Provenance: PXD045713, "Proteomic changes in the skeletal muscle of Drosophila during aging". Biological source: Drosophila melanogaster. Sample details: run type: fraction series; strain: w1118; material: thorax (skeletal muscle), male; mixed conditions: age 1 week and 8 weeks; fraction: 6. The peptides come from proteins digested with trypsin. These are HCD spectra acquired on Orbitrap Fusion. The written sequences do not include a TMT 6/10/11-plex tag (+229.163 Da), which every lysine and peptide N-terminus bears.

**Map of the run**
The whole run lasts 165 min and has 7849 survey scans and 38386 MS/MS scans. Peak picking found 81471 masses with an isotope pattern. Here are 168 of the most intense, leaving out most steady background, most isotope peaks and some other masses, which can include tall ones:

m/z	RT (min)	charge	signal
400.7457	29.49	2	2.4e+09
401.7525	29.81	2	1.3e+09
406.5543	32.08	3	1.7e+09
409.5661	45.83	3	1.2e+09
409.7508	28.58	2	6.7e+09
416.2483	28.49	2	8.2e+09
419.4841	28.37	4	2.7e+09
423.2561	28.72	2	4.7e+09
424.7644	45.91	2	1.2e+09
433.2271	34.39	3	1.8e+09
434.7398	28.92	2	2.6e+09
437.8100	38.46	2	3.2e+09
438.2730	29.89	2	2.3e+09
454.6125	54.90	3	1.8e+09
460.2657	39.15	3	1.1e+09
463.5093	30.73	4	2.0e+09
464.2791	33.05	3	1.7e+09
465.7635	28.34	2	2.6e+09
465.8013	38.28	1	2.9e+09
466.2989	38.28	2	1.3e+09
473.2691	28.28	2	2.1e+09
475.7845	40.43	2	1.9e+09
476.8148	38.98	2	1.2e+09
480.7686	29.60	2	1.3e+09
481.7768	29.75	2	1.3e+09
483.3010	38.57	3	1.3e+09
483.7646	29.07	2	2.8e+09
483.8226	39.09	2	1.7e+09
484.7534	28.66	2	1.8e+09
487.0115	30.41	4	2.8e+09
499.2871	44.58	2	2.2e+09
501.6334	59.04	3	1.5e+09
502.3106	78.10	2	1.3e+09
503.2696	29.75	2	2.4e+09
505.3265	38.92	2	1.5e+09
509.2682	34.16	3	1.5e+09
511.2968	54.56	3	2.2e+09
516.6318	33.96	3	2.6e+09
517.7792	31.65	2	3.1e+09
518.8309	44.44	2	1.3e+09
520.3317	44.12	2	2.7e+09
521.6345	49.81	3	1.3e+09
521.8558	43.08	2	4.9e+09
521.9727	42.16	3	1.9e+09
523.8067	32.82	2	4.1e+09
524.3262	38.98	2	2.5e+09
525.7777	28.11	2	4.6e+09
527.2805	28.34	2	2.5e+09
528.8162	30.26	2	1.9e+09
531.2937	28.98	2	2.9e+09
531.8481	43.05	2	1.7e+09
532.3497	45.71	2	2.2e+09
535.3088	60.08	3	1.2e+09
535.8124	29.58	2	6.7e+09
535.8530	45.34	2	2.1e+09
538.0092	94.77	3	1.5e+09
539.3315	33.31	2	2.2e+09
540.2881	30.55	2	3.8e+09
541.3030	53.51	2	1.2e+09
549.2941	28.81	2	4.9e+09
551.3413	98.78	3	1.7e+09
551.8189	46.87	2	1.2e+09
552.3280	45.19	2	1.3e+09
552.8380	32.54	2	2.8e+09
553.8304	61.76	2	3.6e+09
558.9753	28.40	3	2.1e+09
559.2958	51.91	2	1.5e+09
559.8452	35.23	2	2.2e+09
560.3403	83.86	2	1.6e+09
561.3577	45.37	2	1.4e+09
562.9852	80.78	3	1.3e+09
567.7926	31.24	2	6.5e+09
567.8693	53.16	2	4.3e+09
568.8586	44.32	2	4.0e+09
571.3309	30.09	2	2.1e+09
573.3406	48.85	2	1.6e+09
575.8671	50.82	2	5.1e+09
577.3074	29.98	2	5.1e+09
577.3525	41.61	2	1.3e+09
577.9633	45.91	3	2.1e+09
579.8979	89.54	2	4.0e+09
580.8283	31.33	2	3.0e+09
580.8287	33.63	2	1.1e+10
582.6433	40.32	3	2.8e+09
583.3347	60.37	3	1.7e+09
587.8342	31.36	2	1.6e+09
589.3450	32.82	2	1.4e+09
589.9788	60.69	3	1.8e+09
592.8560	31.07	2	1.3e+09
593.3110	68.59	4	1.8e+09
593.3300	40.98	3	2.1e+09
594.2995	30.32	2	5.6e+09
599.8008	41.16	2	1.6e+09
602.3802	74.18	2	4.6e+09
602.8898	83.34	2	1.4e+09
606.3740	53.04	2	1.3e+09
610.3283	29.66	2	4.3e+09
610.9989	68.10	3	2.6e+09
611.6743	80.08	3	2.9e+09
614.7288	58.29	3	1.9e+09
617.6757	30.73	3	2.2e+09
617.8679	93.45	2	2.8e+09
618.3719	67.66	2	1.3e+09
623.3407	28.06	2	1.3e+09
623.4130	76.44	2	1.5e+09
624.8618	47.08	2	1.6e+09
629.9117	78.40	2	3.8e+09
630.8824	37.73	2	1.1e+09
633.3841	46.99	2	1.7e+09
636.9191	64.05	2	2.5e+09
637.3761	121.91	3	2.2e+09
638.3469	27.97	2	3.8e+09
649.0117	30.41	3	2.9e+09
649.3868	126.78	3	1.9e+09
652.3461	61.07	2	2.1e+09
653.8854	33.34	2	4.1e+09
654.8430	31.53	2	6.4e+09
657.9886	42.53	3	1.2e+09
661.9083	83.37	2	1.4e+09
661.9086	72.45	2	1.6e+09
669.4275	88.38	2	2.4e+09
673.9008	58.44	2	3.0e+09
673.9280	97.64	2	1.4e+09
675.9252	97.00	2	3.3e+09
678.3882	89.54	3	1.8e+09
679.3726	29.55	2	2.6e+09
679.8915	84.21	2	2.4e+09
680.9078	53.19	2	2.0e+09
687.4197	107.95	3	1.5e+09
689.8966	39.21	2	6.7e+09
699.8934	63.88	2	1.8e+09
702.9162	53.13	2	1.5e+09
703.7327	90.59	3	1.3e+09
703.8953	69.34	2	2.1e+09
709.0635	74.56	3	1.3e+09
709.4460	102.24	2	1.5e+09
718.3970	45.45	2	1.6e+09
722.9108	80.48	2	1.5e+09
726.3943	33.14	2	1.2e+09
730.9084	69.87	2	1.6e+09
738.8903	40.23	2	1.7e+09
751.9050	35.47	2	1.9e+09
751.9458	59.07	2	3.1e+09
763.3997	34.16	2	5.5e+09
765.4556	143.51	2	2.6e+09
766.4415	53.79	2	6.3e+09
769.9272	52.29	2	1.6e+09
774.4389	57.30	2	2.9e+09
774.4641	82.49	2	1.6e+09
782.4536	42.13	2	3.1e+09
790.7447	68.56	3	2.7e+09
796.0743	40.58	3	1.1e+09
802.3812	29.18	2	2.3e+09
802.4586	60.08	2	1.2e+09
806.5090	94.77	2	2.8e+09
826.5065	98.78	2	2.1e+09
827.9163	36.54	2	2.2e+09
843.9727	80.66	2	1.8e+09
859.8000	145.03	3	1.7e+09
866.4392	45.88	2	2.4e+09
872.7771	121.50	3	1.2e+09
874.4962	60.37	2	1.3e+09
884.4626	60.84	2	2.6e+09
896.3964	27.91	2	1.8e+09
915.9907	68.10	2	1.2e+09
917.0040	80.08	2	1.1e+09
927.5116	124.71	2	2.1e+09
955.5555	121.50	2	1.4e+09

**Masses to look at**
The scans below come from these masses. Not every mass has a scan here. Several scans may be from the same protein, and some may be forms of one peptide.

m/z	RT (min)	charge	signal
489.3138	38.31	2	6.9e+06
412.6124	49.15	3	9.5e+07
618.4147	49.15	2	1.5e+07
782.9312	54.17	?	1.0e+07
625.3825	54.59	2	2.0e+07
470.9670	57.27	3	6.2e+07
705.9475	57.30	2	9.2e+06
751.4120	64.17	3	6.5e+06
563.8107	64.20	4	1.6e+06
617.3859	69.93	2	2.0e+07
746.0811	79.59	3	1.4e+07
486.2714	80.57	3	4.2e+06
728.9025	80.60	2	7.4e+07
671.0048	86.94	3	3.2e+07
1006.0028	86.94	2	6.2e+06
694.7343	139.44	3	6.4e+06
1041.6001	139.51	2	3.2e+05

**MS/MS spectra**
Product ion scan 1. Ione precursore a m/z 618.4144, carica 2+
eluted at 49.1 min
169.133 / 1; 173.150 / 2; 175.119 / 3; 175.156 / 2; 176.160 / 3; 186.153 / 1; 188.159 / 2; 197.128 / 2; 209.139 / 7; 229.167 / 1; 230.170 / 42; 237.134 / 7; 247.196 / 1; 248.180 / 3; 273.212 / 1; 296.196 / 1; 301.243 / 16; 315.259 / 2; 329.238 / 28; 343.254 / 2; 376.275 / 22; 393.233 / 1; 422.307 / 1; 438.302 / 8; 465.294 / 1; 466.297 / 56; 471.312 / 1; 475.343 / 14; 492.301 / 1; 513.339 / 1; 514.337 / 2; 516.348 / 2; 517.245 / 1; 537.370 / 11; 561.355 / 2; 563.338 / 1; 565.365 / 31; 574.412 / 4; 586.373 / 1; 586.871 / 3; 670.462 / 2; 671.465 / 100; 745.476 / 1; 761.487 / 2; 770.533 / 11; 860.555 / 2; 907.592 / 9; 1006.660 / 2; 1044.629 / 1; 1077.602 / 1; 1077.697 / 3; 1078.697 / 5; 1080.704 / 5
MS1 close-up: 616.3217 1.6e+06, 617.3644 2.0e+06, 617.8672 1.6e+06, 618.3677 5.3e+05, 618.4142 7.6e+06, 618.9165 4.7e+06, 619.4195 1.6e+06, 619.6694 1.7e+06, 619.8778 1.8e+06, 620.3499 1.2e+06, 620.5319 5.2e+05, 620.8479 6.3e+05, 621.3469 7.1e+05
Possible peptides: {"VHVPVVK": "99%"}
Fragment annotation: 671.465 -> y4, 466.297 -> b2, 230.170 -> whole tag, 565.365 -> b3, 329.238 -> b1, 376.275 -> y1, 301.243 -> a1, 475.343 -> y2, 770.533 -> y5, 537.370 -> a3, 907.592 -> y6, 438.302 -> a2, 237.134 -> int HV, 209.139 -> int HV-CO, 574.412 -> y3, 761.487 -> b5, 860.555 -> b6, 197.128 -> int VP, 296.196 -> int VPV, 169.133 -> int VP-CO

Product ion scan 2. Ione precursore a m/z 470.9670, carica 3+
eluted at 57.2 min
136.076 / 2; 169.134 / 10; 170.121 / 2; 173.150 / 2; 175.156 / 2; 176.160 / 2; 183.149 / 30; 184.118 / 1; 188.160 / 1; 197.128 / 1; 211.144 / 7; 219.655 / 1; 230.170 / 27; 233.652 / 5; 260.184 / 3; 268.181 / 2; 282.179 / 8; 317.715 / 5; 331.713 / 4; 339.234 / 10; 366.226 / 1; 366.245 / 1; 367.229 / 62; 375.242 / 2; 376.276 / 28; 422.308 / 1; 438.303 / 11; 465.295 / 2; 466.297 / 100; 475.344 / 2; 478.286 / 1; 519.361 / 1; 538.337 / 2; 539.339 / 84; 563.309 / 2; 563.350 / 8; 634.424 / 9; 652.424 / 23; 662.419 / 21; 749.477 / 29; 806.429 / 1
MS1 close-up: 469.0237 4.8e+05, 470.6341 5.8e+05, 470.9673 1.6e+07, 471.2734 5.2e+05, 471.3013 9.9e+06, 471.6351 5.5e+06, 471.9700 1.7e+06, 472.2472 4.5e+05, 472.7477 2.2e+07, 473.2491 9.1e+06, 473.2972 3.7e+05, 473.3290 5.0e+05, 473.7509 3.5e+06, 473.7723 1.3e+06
Possible peptides: {"HVPVPIYK": "99%"}
Fragment annotation: 466.297 -> b2, 539.339 -> y2, 367.229 -> b1, 183.149 -> int PI-CO, 749.477 -> y4, 376.276 -> y1, 230.170 -> whole tag, 652.424 -> y3, 662.419 -> b4, 438.303 -> a2, 339.234 -> a1, 169.134 -> int VP-CO, 634.424 -> a4, 282.179 -> b3++, 563.350 -> b3, 211.144 -> int PI, 233.652 -> b2++, 331.713 -> b4++, 136.076 -> Y immonium, 465.295 -> p-NH3+++, 375.242 -> y4++, 197.128 -> int VP, 184.118 -> b1++

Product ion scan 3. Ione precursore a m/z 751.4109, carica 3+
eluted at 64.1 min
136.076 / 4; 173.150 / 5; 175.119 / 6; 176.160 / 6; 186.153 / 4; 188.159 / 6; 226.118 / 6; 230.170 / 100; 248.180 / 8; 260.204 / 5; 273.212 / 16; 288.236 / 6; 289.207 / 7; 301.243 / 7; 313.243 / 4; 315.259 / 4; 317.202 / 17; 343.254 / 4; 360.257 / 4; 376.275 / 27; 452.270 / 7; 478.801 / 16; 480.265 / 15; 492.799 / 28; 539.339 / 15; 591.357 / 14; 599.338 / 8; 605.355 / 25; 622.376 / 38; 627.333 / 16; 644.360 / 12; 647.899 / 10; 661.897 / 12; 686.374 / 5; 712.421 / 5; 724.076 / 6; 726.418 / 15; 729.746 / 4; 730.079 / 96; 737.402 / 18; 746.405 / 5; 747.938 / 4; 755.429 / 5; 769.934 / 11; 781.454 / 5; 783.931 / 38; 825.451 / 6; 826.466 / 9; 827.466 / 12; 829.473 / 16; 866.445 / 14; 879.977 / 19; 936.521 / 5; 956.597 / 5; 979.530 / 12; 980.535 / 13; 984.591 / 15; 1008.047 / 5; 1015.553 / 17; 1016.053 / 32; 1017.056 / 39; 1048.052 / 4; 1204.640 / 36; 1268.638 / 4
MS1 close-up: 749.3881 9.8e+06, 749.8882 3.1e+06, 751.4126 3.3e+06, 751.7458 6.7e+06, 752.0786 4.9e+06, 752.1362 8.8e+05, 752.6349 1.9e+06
Possible peptides: {"SYFKPQLEDM(+15.99)YK": "99%"}
Fragment annotation: 230.170 -> whole tag, 730.079 -> p-CH4SO+++, 783.931 -> b9++, 622.376 -> y3-CH4SO, 1204.640 -> y8-CH4SO, 492.799 -> b4++, 376.275 -> y1, 605.355 -> b6++, 737.402 -> y4-CH4SO, 317.202 -> b1, 627.333 -> b3, 539.339 -> y2, 480.265 -> b2, 984.591 -> b4, 726.418 -> b8++, 866.445 -> y5-CH4SO, 980.535 -> y6-CH4SO 13C, 979.530 -> y6-CH4SO, 661.897 -> b7++, 599.338 -> a3, 452.270 -> a2, 289.207 -> a1, 686.374 -> y3, 956.597 -> a4, 1268.638 -> y8, 136.076 -> Y immonium

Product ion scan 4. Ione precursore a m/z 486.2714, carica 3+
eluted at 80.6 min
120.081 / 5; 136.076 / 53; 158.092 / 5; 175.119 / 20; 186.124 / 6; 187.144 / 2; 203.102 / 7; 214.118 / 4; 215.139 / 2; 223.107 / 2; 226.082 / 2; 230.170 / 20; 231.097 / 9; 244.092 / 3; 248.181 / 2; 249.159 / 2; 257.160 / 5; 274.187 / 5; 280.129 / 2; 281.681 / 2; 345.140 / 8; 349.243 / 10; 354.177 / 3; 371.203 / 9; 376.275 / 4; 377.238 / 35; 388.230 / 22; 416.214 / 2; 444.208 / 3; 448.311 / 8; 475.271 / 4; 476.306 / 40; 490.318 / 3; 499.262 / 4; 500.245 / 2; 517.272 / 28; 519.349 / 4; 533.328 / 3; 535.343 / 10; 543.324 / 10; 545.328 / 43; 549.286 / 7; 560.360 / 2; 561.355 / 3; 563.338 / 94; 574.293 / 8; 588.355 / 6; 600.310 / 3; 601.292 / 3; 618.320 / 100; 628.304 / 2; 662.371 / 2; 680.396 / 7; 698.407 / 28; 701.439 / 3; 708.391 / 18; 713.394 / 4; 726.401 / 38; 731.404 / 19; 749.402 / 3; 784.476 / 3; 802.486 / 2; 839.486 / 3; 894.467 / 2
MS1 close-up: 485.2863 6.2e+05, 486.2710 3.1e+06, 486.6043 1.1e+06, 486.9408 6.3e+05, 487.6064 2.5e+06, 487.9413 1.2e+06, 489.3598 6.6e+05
Possible peptides: {"FVSYITENVR": "99%"}
Fragment annotation: 618.320 -> y5, 563.338 -> b3, 136.076 -> Y immonium, 545.328 -> b3-H2O, 476.306 -> b2, 726.401 -> b4, 377.238 -> b1, 517.272 -> y4, 698.407 -> a4, 388.230 -> y3, 175.119 -> y1, 230.170 -> whole tag, 731.404 -> y6, 708.391 -> b4-H2O, 535.343 -> a3, 349.243 -> a1, 371.203 -> y3-NH3, 231.097 -> int TE, 448.311 -> a2, 345.140 -> int TEN, 203.102 -> int TE-CO, 186.124 -> int NV-CO, 257.160 -> y2-NH3, 120.081 -> F immonium, 274.187 -> y2, 158.092 -> y1-NH3, 499.262 -> y4-H2O, 214.118 -> int NV, 713.394 -> y6-H2O, 601.292 -> y5-NH3, 600.310 -> y5-H2O, 839.486 -> b5, 244.092 -> int EN, 444.208 -> int TENV, 215.139 -> int IT, 226.082 -> int EN-H2O, 894.467 -> y7, 187.144 -> int IT-CO, 500.245 -> y4-NH3

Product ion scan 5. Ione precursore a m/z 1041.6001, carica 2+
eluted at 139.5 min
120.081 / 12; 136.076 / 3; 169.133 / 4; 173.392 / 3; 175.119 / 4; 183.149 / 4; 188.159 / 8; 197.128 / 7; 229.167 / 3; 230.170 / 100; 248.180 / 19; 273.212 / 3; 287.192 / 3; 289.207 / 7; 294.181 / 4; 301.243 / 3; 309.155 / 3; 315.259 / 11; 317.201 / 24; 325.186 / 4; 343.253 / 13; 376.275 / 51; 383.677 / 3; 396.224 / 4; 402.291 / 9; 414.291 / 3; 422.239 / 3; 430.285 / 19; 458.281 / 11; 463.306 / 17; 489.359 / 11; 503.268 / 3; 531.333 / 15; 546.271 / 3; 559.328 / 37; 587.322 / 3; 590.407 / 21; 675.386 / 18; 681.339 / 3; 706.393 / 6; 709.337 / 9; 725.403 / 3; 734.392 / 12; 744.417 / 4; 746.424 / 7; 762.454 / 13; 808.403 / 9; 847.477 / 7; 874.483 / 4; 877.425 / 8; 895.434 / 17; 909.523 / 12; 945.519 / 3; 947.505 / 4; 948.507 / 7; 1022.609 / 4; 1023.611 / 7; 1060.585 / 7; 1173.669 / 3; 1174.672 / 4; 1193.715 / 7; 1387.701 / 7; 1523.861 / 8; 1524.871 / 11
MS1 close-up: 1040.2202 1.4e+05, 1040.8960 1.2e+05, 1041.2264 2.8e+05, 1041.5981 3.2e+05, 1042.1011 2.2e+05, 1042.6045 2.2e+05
Possible peptides: {"SIEPSFGLLFGDTLK": "99%"}
Fragment annotation: 230.170 -> whole tag, 376.275 -> y1, 559.328 -> b3, 317.201 -> b1, 590.407 -> y3, 430.285 -> b2, 531.333 -> a3, 762.454 -> y5, 909.523 -> y6, 120.081 -> F immonium, 1524.871 -> y12 13C, 489.359 -> y2, 402.291 -> a2, 1523.861 -> y12, 1060.585 -> b8, 289.207 -> a1, 1022.609 -> y7, 947.505 -> b7, 1174.672 -> b9 13C, 725.403 -> b5-H2O, 1173.669 -> b9

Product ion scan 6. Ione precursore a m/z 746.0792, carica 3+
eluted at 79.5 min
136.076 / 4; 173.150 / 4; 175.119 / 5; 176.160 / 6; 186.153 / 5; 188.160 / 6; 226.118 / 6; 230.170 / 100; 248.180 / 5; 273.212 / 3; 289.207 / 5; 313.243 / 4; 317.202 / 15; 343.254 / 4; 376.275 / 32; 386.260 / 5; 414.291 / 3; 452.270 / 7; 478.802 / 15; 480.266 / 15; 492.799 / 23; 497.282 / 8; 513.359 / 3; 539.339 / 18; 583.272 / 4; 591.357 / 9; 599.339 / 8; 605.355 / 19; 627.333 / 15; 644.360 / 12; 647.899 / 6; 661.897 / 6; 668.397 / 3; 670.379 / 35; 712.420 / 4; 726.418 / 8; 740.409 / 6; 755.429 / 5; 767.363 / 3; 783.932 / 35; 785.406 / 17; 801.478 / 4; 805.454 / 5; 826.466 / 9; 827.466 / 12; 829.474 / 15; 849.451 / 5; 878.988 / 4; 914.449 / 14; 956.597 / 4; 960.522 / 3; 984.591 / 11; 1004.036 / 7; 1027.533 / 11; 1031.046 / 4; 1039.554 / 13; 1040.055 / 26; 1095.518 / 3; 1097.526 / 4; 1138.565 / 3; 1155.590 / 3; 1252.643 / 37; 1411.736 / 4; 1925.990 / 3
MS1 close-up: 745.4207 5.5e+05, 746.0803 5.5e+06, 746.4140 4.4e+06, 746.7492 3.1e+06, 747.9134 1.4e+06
Compared with scan 3, this peptide measures about 16.00 Da lighter. Shared peaks include scan 3's b4, b4++, b6++, b7++, b8++, b9++, y1 and y2. Shifted by that mass: scan 3's y3 to 670.379, y8 to 1252.643.
Possible peptides: {"SYFKPQLEDMYK": "99%"}
Fragment annotation: 230.170 -> whole tag, 1252.643 -> y8, 670.379 -> y3, 783.932 -> b9++, 376.275 -> y1, 492.799 -> b4++, 605.355 -> b6++, 539.339 -> y2, 785.406 -> y4, 317.202 -> b1, 480.266 -> b2, 627.333 -> b3, 914.449 -> y5, 1027.533 -> y6, 984.591 -> b4, 599.339 -> a3, 726.418 -> b8++, 452.270 -> a2, 740.409 -> p-NH3+++, 226.118 -> int PQ, 661.897 -> b7++, 289.207 -> a1, 805.454 -> y9++, 849.451 -> b10++, 956.597 -> a4, 583.272 -> int PQLED, 878.988 -> y10++, 136.076 -> Y immonium, 960.522 -> y11++, 1138.565 -> y7-NH3, 668.397 -> int YFK, 1155.590 -> y7

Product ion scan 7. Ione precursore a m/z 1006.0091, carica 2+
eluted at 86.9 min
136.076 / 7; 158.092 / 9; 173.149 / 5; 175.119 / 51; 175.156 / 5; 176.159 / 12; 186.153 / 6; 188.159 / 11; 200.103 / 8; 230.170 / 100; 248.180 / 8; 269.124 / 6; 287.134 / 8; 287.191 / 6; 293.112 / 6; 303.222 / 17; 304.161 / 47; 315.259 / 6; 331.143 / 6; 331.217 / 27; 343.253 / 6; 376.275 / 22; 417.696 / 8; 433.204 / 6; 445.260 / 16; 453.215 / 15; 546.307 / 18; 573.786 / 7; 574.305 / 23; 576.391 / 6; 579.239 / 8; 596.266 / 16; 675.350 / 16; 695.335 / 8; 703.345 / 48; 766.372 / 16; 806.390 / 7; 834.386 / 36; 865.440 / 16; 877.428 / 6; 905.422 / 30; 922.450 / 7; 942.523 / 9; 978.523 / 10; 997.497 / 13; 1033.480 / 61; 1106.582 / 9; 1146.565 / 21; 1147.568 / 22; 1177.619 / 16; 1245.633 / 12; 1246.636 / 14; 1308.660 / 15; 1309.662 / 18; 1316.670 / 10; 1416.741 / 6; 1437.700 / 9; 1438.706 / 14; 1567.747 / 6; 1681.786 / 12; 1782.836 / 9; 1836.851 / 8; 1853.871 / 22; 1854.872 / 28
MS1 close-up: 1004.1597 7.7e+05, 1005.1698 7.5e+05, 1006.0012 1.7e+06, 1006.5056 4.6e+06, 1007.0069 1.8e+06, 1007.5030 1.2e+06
Possible peptides: {"TNEEMAQIVAVYEER": "90%"}
Fragment annotation: 230.170 -> whole tag, 1033.480 -> b7, 175.119 -> y1, 703.345 -> b4, 304.161 -> y2, 834.386 -> b5, 905.422 -> b6, 331.217 -> b1, 574.305 -> b3, 1147.568 -> b8 13C, 1146.565 -> b8, 1309.662 -> y11 13C, 546.307 -> a3, 303.222 -> a1, 1177.619 -> y10, 766.372 -> y6, 865.440 -> y7, 596.266 -> y4, 445.260 -> b2, 675.350 -> a4, 1308.660 -> y11, 1246.636 -> b9 13C, 1438.706 -> y12 13C, 997.497 -> p-NH3++, 1245.633 -> b9, 1316.670 -> b10, 978.523 -> y8, 158.092 -> y1-NH3, 1437.700 -> y12, 1106.582 -> y9, 287.134 -> y2-NH3, 695.335 -> y5, 200.103 -> int AQ, 579.239 -> y4-NH3, 136.076 -> Y immonium, 806.390 -> a5, 293.112 -> int YE, 433.204 -> y3, 331.143 -> int MAQ, 877.428 -> a6

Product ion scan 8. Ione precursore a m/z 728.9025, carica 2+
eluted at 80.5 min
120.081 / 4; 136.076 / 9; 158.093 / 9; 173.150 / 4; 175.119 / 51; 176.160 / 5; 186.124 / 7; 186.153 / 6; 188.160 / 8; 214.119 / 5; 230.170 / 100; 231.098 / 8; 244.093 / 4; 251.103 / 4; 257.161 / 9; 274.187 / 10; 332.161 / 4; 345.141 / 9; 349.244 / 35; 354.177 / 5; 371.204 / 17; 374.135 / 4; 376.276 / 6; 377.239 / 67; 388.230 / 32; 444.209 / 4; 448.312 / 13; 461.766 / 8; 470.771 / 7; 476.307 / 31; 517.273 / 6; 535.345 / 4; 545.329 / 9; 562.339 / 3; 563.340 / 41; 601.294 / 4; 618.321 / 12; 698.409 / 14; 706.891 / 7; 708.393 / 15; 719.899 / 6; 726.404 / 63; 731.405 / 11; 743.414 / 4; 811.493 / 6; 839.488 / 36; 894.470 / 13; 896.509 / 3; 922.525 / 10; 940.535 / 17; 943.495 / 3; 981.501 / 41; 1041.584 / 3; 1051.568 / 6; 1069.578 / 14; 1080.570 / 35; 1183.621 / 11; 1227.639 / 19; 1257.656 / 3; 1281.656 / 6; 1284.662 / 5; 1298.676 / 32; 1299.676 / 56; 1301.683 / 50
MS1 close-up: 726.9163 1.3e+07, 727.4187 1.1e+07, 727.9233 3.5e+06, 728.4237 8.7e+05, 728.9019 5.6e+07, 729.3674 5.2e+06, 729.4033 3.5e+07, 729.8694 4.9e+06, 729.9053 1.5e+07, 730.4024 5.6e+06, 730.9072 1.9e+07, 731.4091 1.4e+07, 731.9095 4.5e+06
Same neutral mass as scan 4, at another charge and at about the same time. The peaks in common include that scan's b5, y1, y2, y3, y4, y5, y6 and y7.
Possible peptides: {"FVSYITENVR": "99%"}
Fragment annotation: 230.170 -> whole tag, 377.239 -> b1, 726.404 -> b4, 175.119 -> y1, 563.340 -> b3, 981.501 -> y8, 839.488 -> b5, 1080.570 -> y9, 349.244 -> a1, 388.230 -> y3, 476.307 -> b2, 940.535 -> b6, 371.204 -> y3-NH3, 708.393 -> b4-H2O, 698.409 -> a4, 1069.578 -> b7, 894.470 -> y7, 448.312 -> a2, 618.321 -> y5, 1183.621 -> b8, 731.405 -> y6, 274.187 -> y2, 922.525 -> b6-H2O, 158.093 -> y1-NH3, 545.329 -> b3-H2O, 136.076 -> Y immonium, 257.161 -> y2-NH3, 345.141 -> int TEN, 231.098 -> int TE, 186.124 -> int NV-CO, 517.273 -> y4, 719.899 -> p-H2O++, 811.493 -> a5, 1051.568 -> b7-H2O, 214.119 -> int NV, 601.294 -> y5-NH3, 251.103 -> int SY, 120.081 -> F immonium, 244.093 -> int EN, 444.209 -> int TENV, 535.345 -> a3, 1041.584 -> a7

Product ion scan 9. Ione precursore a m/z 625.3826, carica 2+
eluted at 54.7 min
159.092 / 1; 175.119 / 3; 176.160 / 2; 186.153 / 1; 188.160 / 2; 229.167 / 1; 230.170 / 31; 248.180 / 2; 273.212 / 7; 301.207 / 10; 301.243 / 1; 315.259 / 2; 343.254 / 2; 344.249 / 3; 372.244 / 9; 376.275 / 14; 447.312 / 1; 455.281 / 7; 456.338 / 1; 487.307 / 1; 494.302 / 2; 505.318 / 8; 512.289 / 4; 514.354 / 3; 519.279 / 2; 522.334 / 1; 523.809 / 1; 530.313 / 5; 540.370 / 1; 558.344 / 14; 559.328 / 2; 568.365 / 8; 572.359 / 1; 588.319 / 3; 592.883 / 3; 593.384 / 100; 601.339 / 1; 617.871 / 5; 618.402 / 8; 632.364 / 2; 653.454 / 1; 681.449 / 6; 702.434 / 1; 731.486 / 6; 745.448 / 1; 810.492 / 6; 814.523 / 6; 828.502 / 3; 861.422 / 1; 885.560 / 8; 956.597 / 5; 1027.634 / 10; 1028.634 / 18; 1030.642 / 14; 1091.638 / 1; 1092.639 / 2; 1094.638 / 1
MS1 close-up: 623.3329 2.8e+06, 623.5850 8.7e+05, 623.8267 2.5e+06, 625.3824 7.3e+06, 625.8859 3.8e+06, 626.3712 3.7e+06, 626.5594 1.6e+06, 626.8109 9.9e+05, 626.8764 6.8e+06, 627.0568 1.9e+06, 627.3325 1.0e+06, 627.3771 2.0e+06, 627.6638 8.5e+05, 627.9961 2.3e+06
Possible peptides: {"AAM(+15.99)LLEK": "99%"}
Fragment annotation: 593.384 -> p-CH4SO++, 230.170 -> whole tag, 376.275 -> y1, 301.207 -> b1, 372.244 -> b2, 885.560 -> y6-CH4SO, 505.318 -> y2, 618.402 -> y3, 568.365 -> b4-CH4SO, 455.281 -> b3-CH4SO, 273.212 -> a1, 814.523 -> y5-CH4SO, 681.449 -> b5-CH4SO, 731.486 -> y4, 810.492 -> b6-CH4SO, 344.249 -> a2, 519.279 -> b3, 632.364 -> b4, 745.448 -> b5, 487.307 -> y2-H2O

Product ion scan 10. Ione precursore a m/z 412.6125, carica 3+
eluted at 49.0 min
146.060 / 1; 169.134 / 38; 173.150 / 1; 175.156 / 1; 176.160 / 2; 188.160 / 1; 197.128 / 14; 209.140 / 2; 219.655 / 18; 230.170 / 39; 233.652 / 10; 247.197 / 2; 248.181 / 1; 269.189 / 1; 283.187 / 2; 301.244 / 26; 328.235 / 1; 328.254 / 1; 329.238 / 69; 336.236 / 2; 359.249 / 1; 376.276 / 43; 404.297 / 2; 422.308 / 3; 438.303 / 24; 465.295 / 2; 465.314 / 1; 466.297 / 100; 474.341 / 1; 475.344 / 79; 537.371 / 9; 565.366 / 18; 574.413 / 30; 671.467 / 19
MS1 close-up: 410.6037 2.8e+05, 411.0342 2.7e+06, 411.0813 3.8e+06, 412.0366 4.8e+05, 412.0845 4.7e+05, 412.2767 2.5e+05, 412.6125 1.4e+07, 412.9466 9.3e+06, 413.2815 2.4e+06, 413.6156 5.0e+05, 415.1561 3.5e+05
The same neutral mass as scan 1, at another charge and at about the same time. The peaks in common include that scan's b1, b2, b3, y1, y2, y3 and y4.
Possible peptides: {"VHVPVVK": "99%"}
Fragment annotation: 466.297 -> b2, 475.344 -> y2, 329.238 -> b1, 376.276 -> y1, 230.170 -> whole tag, 169.134 -> int VP-CO, 574.413 -> y3, 301.244 -> a1, 438.303 -> a2, 671.467 -> y4, 565.366 -> b3, 197.128 -> int VP, 233.652 -> b2++, 537.371 -> a3, 336.236 -> y4++, 283.187 -> b3++, 359.249 -> y1-NH3

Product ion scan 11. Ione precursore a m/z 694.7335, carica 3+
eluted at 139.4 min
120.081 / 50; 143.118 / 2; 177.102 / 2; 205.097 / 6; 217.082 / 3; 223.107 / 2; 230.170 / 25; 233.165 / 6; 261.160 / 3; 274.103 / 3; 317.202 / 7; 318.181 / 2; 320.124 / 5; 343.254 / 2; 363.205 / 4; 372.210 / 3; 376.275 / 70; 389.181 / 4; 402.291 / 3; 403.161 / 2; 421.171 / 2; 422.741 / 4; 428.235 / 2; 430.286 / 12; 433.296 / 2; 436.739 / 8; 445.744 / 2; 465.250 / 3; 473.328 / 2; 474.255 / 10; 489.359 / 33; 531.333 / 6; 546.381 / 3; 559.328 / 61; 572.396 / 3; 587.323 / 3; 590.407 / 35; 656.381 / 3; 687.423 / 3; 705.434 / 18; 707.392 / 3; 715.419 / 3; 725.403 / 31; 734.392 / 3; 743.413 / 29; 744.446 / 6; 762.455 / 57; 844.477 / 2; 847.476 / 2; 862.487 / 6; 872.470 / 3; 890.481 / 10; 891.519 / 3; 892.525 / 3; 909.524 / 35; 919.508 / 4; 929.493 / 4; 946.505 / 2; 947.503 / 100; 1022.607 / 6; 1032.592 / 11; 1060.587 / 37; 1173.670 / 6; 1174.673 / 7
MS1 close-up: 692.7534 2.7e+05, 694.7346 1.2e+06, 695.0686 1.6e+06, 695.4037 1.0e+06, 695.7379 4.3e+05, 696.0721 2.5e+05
Same neutral mass as scan 5, at another charge and at about the same time. The peaks in common include scan 5's b8, b9, y1, y2, y3, y5, y6 and y7.
Possible peptides: {"SIEPSFGLLFGDTLK": "99%"}
Fragment annotation: 947.503 -> b7, 376.275 -> y1, 559.328 -> b3, 762.455 -> y5, 120.081 -> F immonium, 1060.587 -> b8, 590.407 -> y3, 909.524 -> y6, 489.359 -> y2, 725.403 -> b5-H2O, 743.413 -> b5, 230.170 -> whole tag, 705.434 -> y4, 430.286 -> b2, 1032.592 -> a8, 890.481 -> b6, 317.202 -> b1, 1174.673 -> b9 13C, 1173.670 -> b9, 1022.607 -> y7, 531.333 -> a3, 862.487 -> a6, 233.165 -> int LF-CO, 744.446 -> y5-H2O, 205.097 -> int FG, 320.124 -> int FGD, 929.493 -> b7-H2O, 919.508 -> a7, 389.181 -> int PSFG, 715.419 -> a5, 402.291 -> a2, 656.381 -> b4, 687.423 -> y4-H2O, 274.103 -> int GDT, 217.082 -> int DT, 872.470 -> b6-H2O, 261.160 -> int LF, 572.396 -> y3-H2O, 892.525 -> y6-H2O 13C, 891.519 -> y6-H2O, 177.102 -> int FG-CO, 318.181 -> int FGL, 421.171 -> int FGDT

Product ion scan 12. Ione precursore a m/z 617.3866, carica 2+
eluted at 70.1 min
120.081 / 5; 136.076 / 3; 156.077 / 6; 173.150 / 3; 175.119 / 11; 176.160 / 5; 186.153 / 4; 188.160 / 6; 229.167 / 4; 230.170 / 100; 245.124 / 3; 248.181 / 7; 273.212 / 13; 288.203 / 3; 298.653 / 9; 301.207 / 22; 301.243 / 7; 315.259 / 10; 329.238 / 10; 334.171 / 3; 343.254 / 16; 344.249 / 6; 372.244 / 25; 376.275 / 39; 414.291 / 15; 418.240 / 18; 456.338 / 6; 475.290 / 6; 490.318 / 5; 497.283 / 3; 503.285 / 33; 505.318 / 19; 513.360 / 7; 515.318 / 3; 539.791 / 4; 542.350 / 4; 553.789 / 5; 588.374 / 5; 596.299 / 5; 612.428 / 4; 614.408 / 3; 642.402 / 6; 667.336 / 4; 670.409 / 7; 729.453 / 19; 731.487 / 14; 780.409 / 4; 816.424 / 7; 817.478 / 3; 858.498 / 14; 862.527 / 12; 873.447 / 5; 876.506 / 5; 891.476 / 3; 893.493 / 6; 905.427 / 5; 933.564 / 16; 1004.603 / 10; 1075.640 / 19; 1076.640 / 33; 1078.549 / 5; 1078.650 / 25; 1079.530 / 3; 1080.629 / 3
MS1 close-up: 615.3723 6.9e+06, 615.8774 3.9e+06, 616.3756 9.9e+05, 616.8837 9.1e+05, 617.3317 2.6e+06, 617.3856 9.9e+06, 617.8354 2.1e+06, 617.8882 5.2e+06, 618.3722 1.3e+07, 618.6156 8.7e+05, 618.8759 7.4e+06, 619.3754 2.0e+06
Relative to scan 9, this peptide measures about 15.99 Da lighter. Recurring here: that scan's b1, b2, y1, y2 and y4. Shifted by that mass: scan 9's b3 to 503.285, b5 to 729.453.
Possible peptides: {"AAMLLEK": "90%"}
Fragment annotation: 230.170 -> whole tag, 376.275 -> y1, 503.285 -> b3, 372.244 -> b2, 301.207 -> b1, 505.318 -> y2, 729.453 -> b5, 933.564 -> y6, 731.487 -> y4, 858.498 -> b6, 273.212 -> a1, 862.527 -> y5, 344.249 -> a2, 475.290 -> a3

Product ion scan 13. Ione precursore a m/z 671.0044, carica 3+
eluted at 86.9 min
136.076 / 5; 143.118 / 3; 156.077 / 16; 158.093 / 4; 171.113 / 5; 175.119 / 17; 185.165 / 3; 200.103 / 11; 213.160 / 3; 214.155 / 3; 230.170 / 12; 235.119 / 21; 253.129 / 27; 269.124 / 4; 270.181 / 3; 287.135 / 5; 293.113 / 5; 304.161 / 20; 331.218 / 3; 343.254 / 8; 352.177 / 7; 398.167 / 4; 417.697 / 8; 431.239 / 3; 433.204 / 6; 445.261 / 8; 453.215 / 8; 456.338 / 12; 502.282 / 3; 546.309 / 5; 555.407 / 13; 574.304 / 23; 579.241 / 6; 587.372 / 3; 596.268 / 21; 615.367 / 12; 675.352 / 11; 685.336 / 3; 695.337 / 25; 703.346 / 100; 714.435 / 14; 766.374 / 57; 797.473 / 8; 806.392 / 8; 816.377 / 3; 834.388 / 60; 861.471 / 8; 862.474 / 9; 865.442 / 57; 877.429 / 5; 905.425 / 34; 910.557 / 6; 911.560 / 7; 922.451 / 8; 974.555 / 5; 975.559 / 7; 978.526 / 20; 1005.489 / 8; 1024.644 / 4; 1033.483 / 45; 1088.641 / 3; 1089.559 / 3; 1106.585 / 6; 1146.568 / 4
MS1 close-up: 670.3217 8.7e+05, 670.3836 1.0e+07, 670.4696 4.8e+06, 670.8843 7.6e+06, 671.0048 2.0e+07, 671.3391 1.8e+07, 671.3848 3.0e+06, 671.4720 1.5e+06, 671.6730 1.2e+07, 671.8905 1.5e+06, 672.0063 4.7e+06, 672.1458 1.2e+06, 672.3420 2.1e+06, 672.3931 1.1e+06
Same neutral mass as scan 7, at another charge and at about the same time. Shared peaks include scan 7's y2, y3, y4, y5, y6, y7, y8 and y9.
Possible peptides: {"TNEEMAQIVAVYEER": "99%"}
Fragment annotation: 703.346 -> b4, 834.388 -> b5, 766.374 -> y6, 865.442 -> y7, 1033.483 -> b7, 905.425 -> b6, 695.337 -> y5, 574.304 -> b3, 596.268 -> y4, 304.161 -> y2, 978.526 -> y8, 175.119 -> y1, 230.170 -> whole tag, 200.103 -> int AQ, 675.352 -> a4, 806.392 -> a5, 1005.489 -> a7, 445.261 -> b2, 579.241 -> y4-NH3, 1106.585 -> y9, 433.204 -> y3, 136.076 -> Y immonium, 287.135 -> y2-NH3, 293.113 -> int YE, 877.429 -> a6, 171.113 -> int VA, 546.309 -> a3, 158.093 -> y1-NH3, 1146.568 -> b8, 1089.559 -> y9-NH3, 143.118 -> int VA-CO, 185.165 -> int IV-CO, 331.218 -> b1, 685.336 -> b4-H2O, 270.181 -> int VAV, 213.160 -> int IV, 816.377 -> b5-H2O

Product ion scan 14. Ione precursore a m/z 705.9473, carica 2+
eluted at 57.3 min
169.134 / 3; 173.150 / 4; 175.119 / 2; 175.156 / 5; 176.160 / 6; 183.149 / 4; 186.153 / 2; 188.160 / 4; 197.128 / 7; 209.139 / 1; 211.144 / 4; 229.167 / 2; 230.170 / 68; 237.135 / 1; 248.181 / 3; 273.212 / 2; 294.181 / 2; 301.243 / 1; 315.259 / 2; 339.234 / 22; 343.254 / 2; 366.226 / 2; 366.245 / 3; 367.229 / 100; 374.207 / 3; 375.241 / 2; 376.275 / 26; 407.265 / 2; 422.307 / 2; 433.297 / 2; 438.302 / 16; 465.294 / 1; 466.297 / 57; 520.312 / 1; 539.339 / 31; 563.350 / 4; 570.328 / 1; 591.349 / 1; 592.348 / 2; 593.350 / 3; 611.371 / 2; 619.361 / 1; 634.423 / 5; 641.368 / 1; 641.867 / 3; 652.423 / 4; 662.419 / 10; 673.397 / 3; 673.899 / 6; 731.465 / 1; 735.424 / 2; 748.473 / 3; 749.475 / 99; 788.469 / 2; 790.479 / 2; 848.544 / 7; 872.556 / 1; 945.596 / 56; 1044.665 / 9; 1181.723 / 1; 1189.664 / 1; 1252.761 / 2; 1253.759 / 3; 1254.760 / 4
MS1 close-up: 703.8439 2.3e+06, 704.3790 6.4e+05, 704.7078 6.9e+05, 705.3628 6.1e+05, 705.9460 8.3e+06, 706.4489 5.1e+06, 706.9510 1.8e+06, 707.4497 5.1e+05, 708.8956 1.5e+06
Same neutral mass as scan 2, at another charge and at about the same time. Recurring here: that scan's b2, b3, b4, y1, y2, y3, y4 and y4++.
Possible peptides: {"HVPVPIYK": "99%"}
Fragment annotation: 367.229 -> b1, 749.475 -> y4, 230.170 -> whole tag, 466.297 -> b2, 945.596 -> y6, 539.339 -> y2, 376.275 -> y1, 339.234 -> a1, 438.302 -> a2, 662.419 -> b4, 1044.665 -> y7, 197.128 -> int VP, 848.544 -> y5, 634.423 -> a4, 183.149 -> int PI-CO, 652.423 -> y3, 211.144 -> int PI, 563.350 -> b3, 169.134 -> int VP-CO, 374.207 -> int PIY, 294.181 -> int PVP, 407.265 -> int PVPI, 375.241 -> y4++, 872.556 -> b6, 731.465 -> y4-H2O, 570.328 -> int PVPIY

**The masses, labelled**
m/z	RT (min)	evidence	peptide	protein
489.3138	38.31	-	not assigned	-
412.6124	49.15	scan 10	VHVPVVK	MIP13653p (A1Z7G2)
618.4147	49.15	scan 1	VHVPVVK	MIP13653p (A1Z7G2)
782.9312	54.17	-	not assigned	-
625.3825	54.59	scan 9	AAM(+15.99)LLEK	ACSL1
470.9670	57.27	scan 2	HVPVPIYK	MIP13653p (A1Z7G2)
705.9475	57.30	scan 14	HVPVPIYK	MIP13653p (A1Z7G2)
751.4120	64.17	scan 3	SYFKPQLEDM(+15.99)YK	ACSL1
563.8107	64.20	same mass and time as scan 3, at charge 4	SYFKPQLEDM(+15.99)YK	ACSL1
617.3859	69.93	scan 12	AAMLLEK	ACSL1
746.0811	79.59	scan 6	SYFKPQLEDMYK	ACSL1
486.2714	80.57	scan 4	FVSYITENVR	ACSL1
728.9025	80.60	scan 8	FVSYITENVR	ACSL1
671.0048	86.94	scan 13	TNEEMAQIVAVYEER	AnxB10
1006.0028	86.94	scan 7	TNEEMAQIVAVYEER	AnxB10
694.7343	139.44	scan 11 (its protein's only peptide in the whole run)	SIEPSFGLLFGDTLK	Uncharacterized protein, isoform A (Q9VWJ1) (rests on one peptide)
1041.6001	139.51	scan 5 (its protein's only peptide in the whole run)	SIEPSFGLLFGDTLK	Uncharacterized protein, isoform A (Q9VWJ1) (rests on one peptide)

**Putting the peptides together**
- Scans 1, 2, 10 and 14: 2 peptides of MIP13653p (Dmel\CG14752, A1Z7G2). These scans cover residues 50-64 of its 112 residues.
- Scans 3, 4, 6, 8, 9 and 12: 3 peptides of Long-chain-fatty-acid--CoA ligase (ACSL1, Q9VVT8). These scans cover residues 93-102, 217-223 and 690-701 of its 704 residues.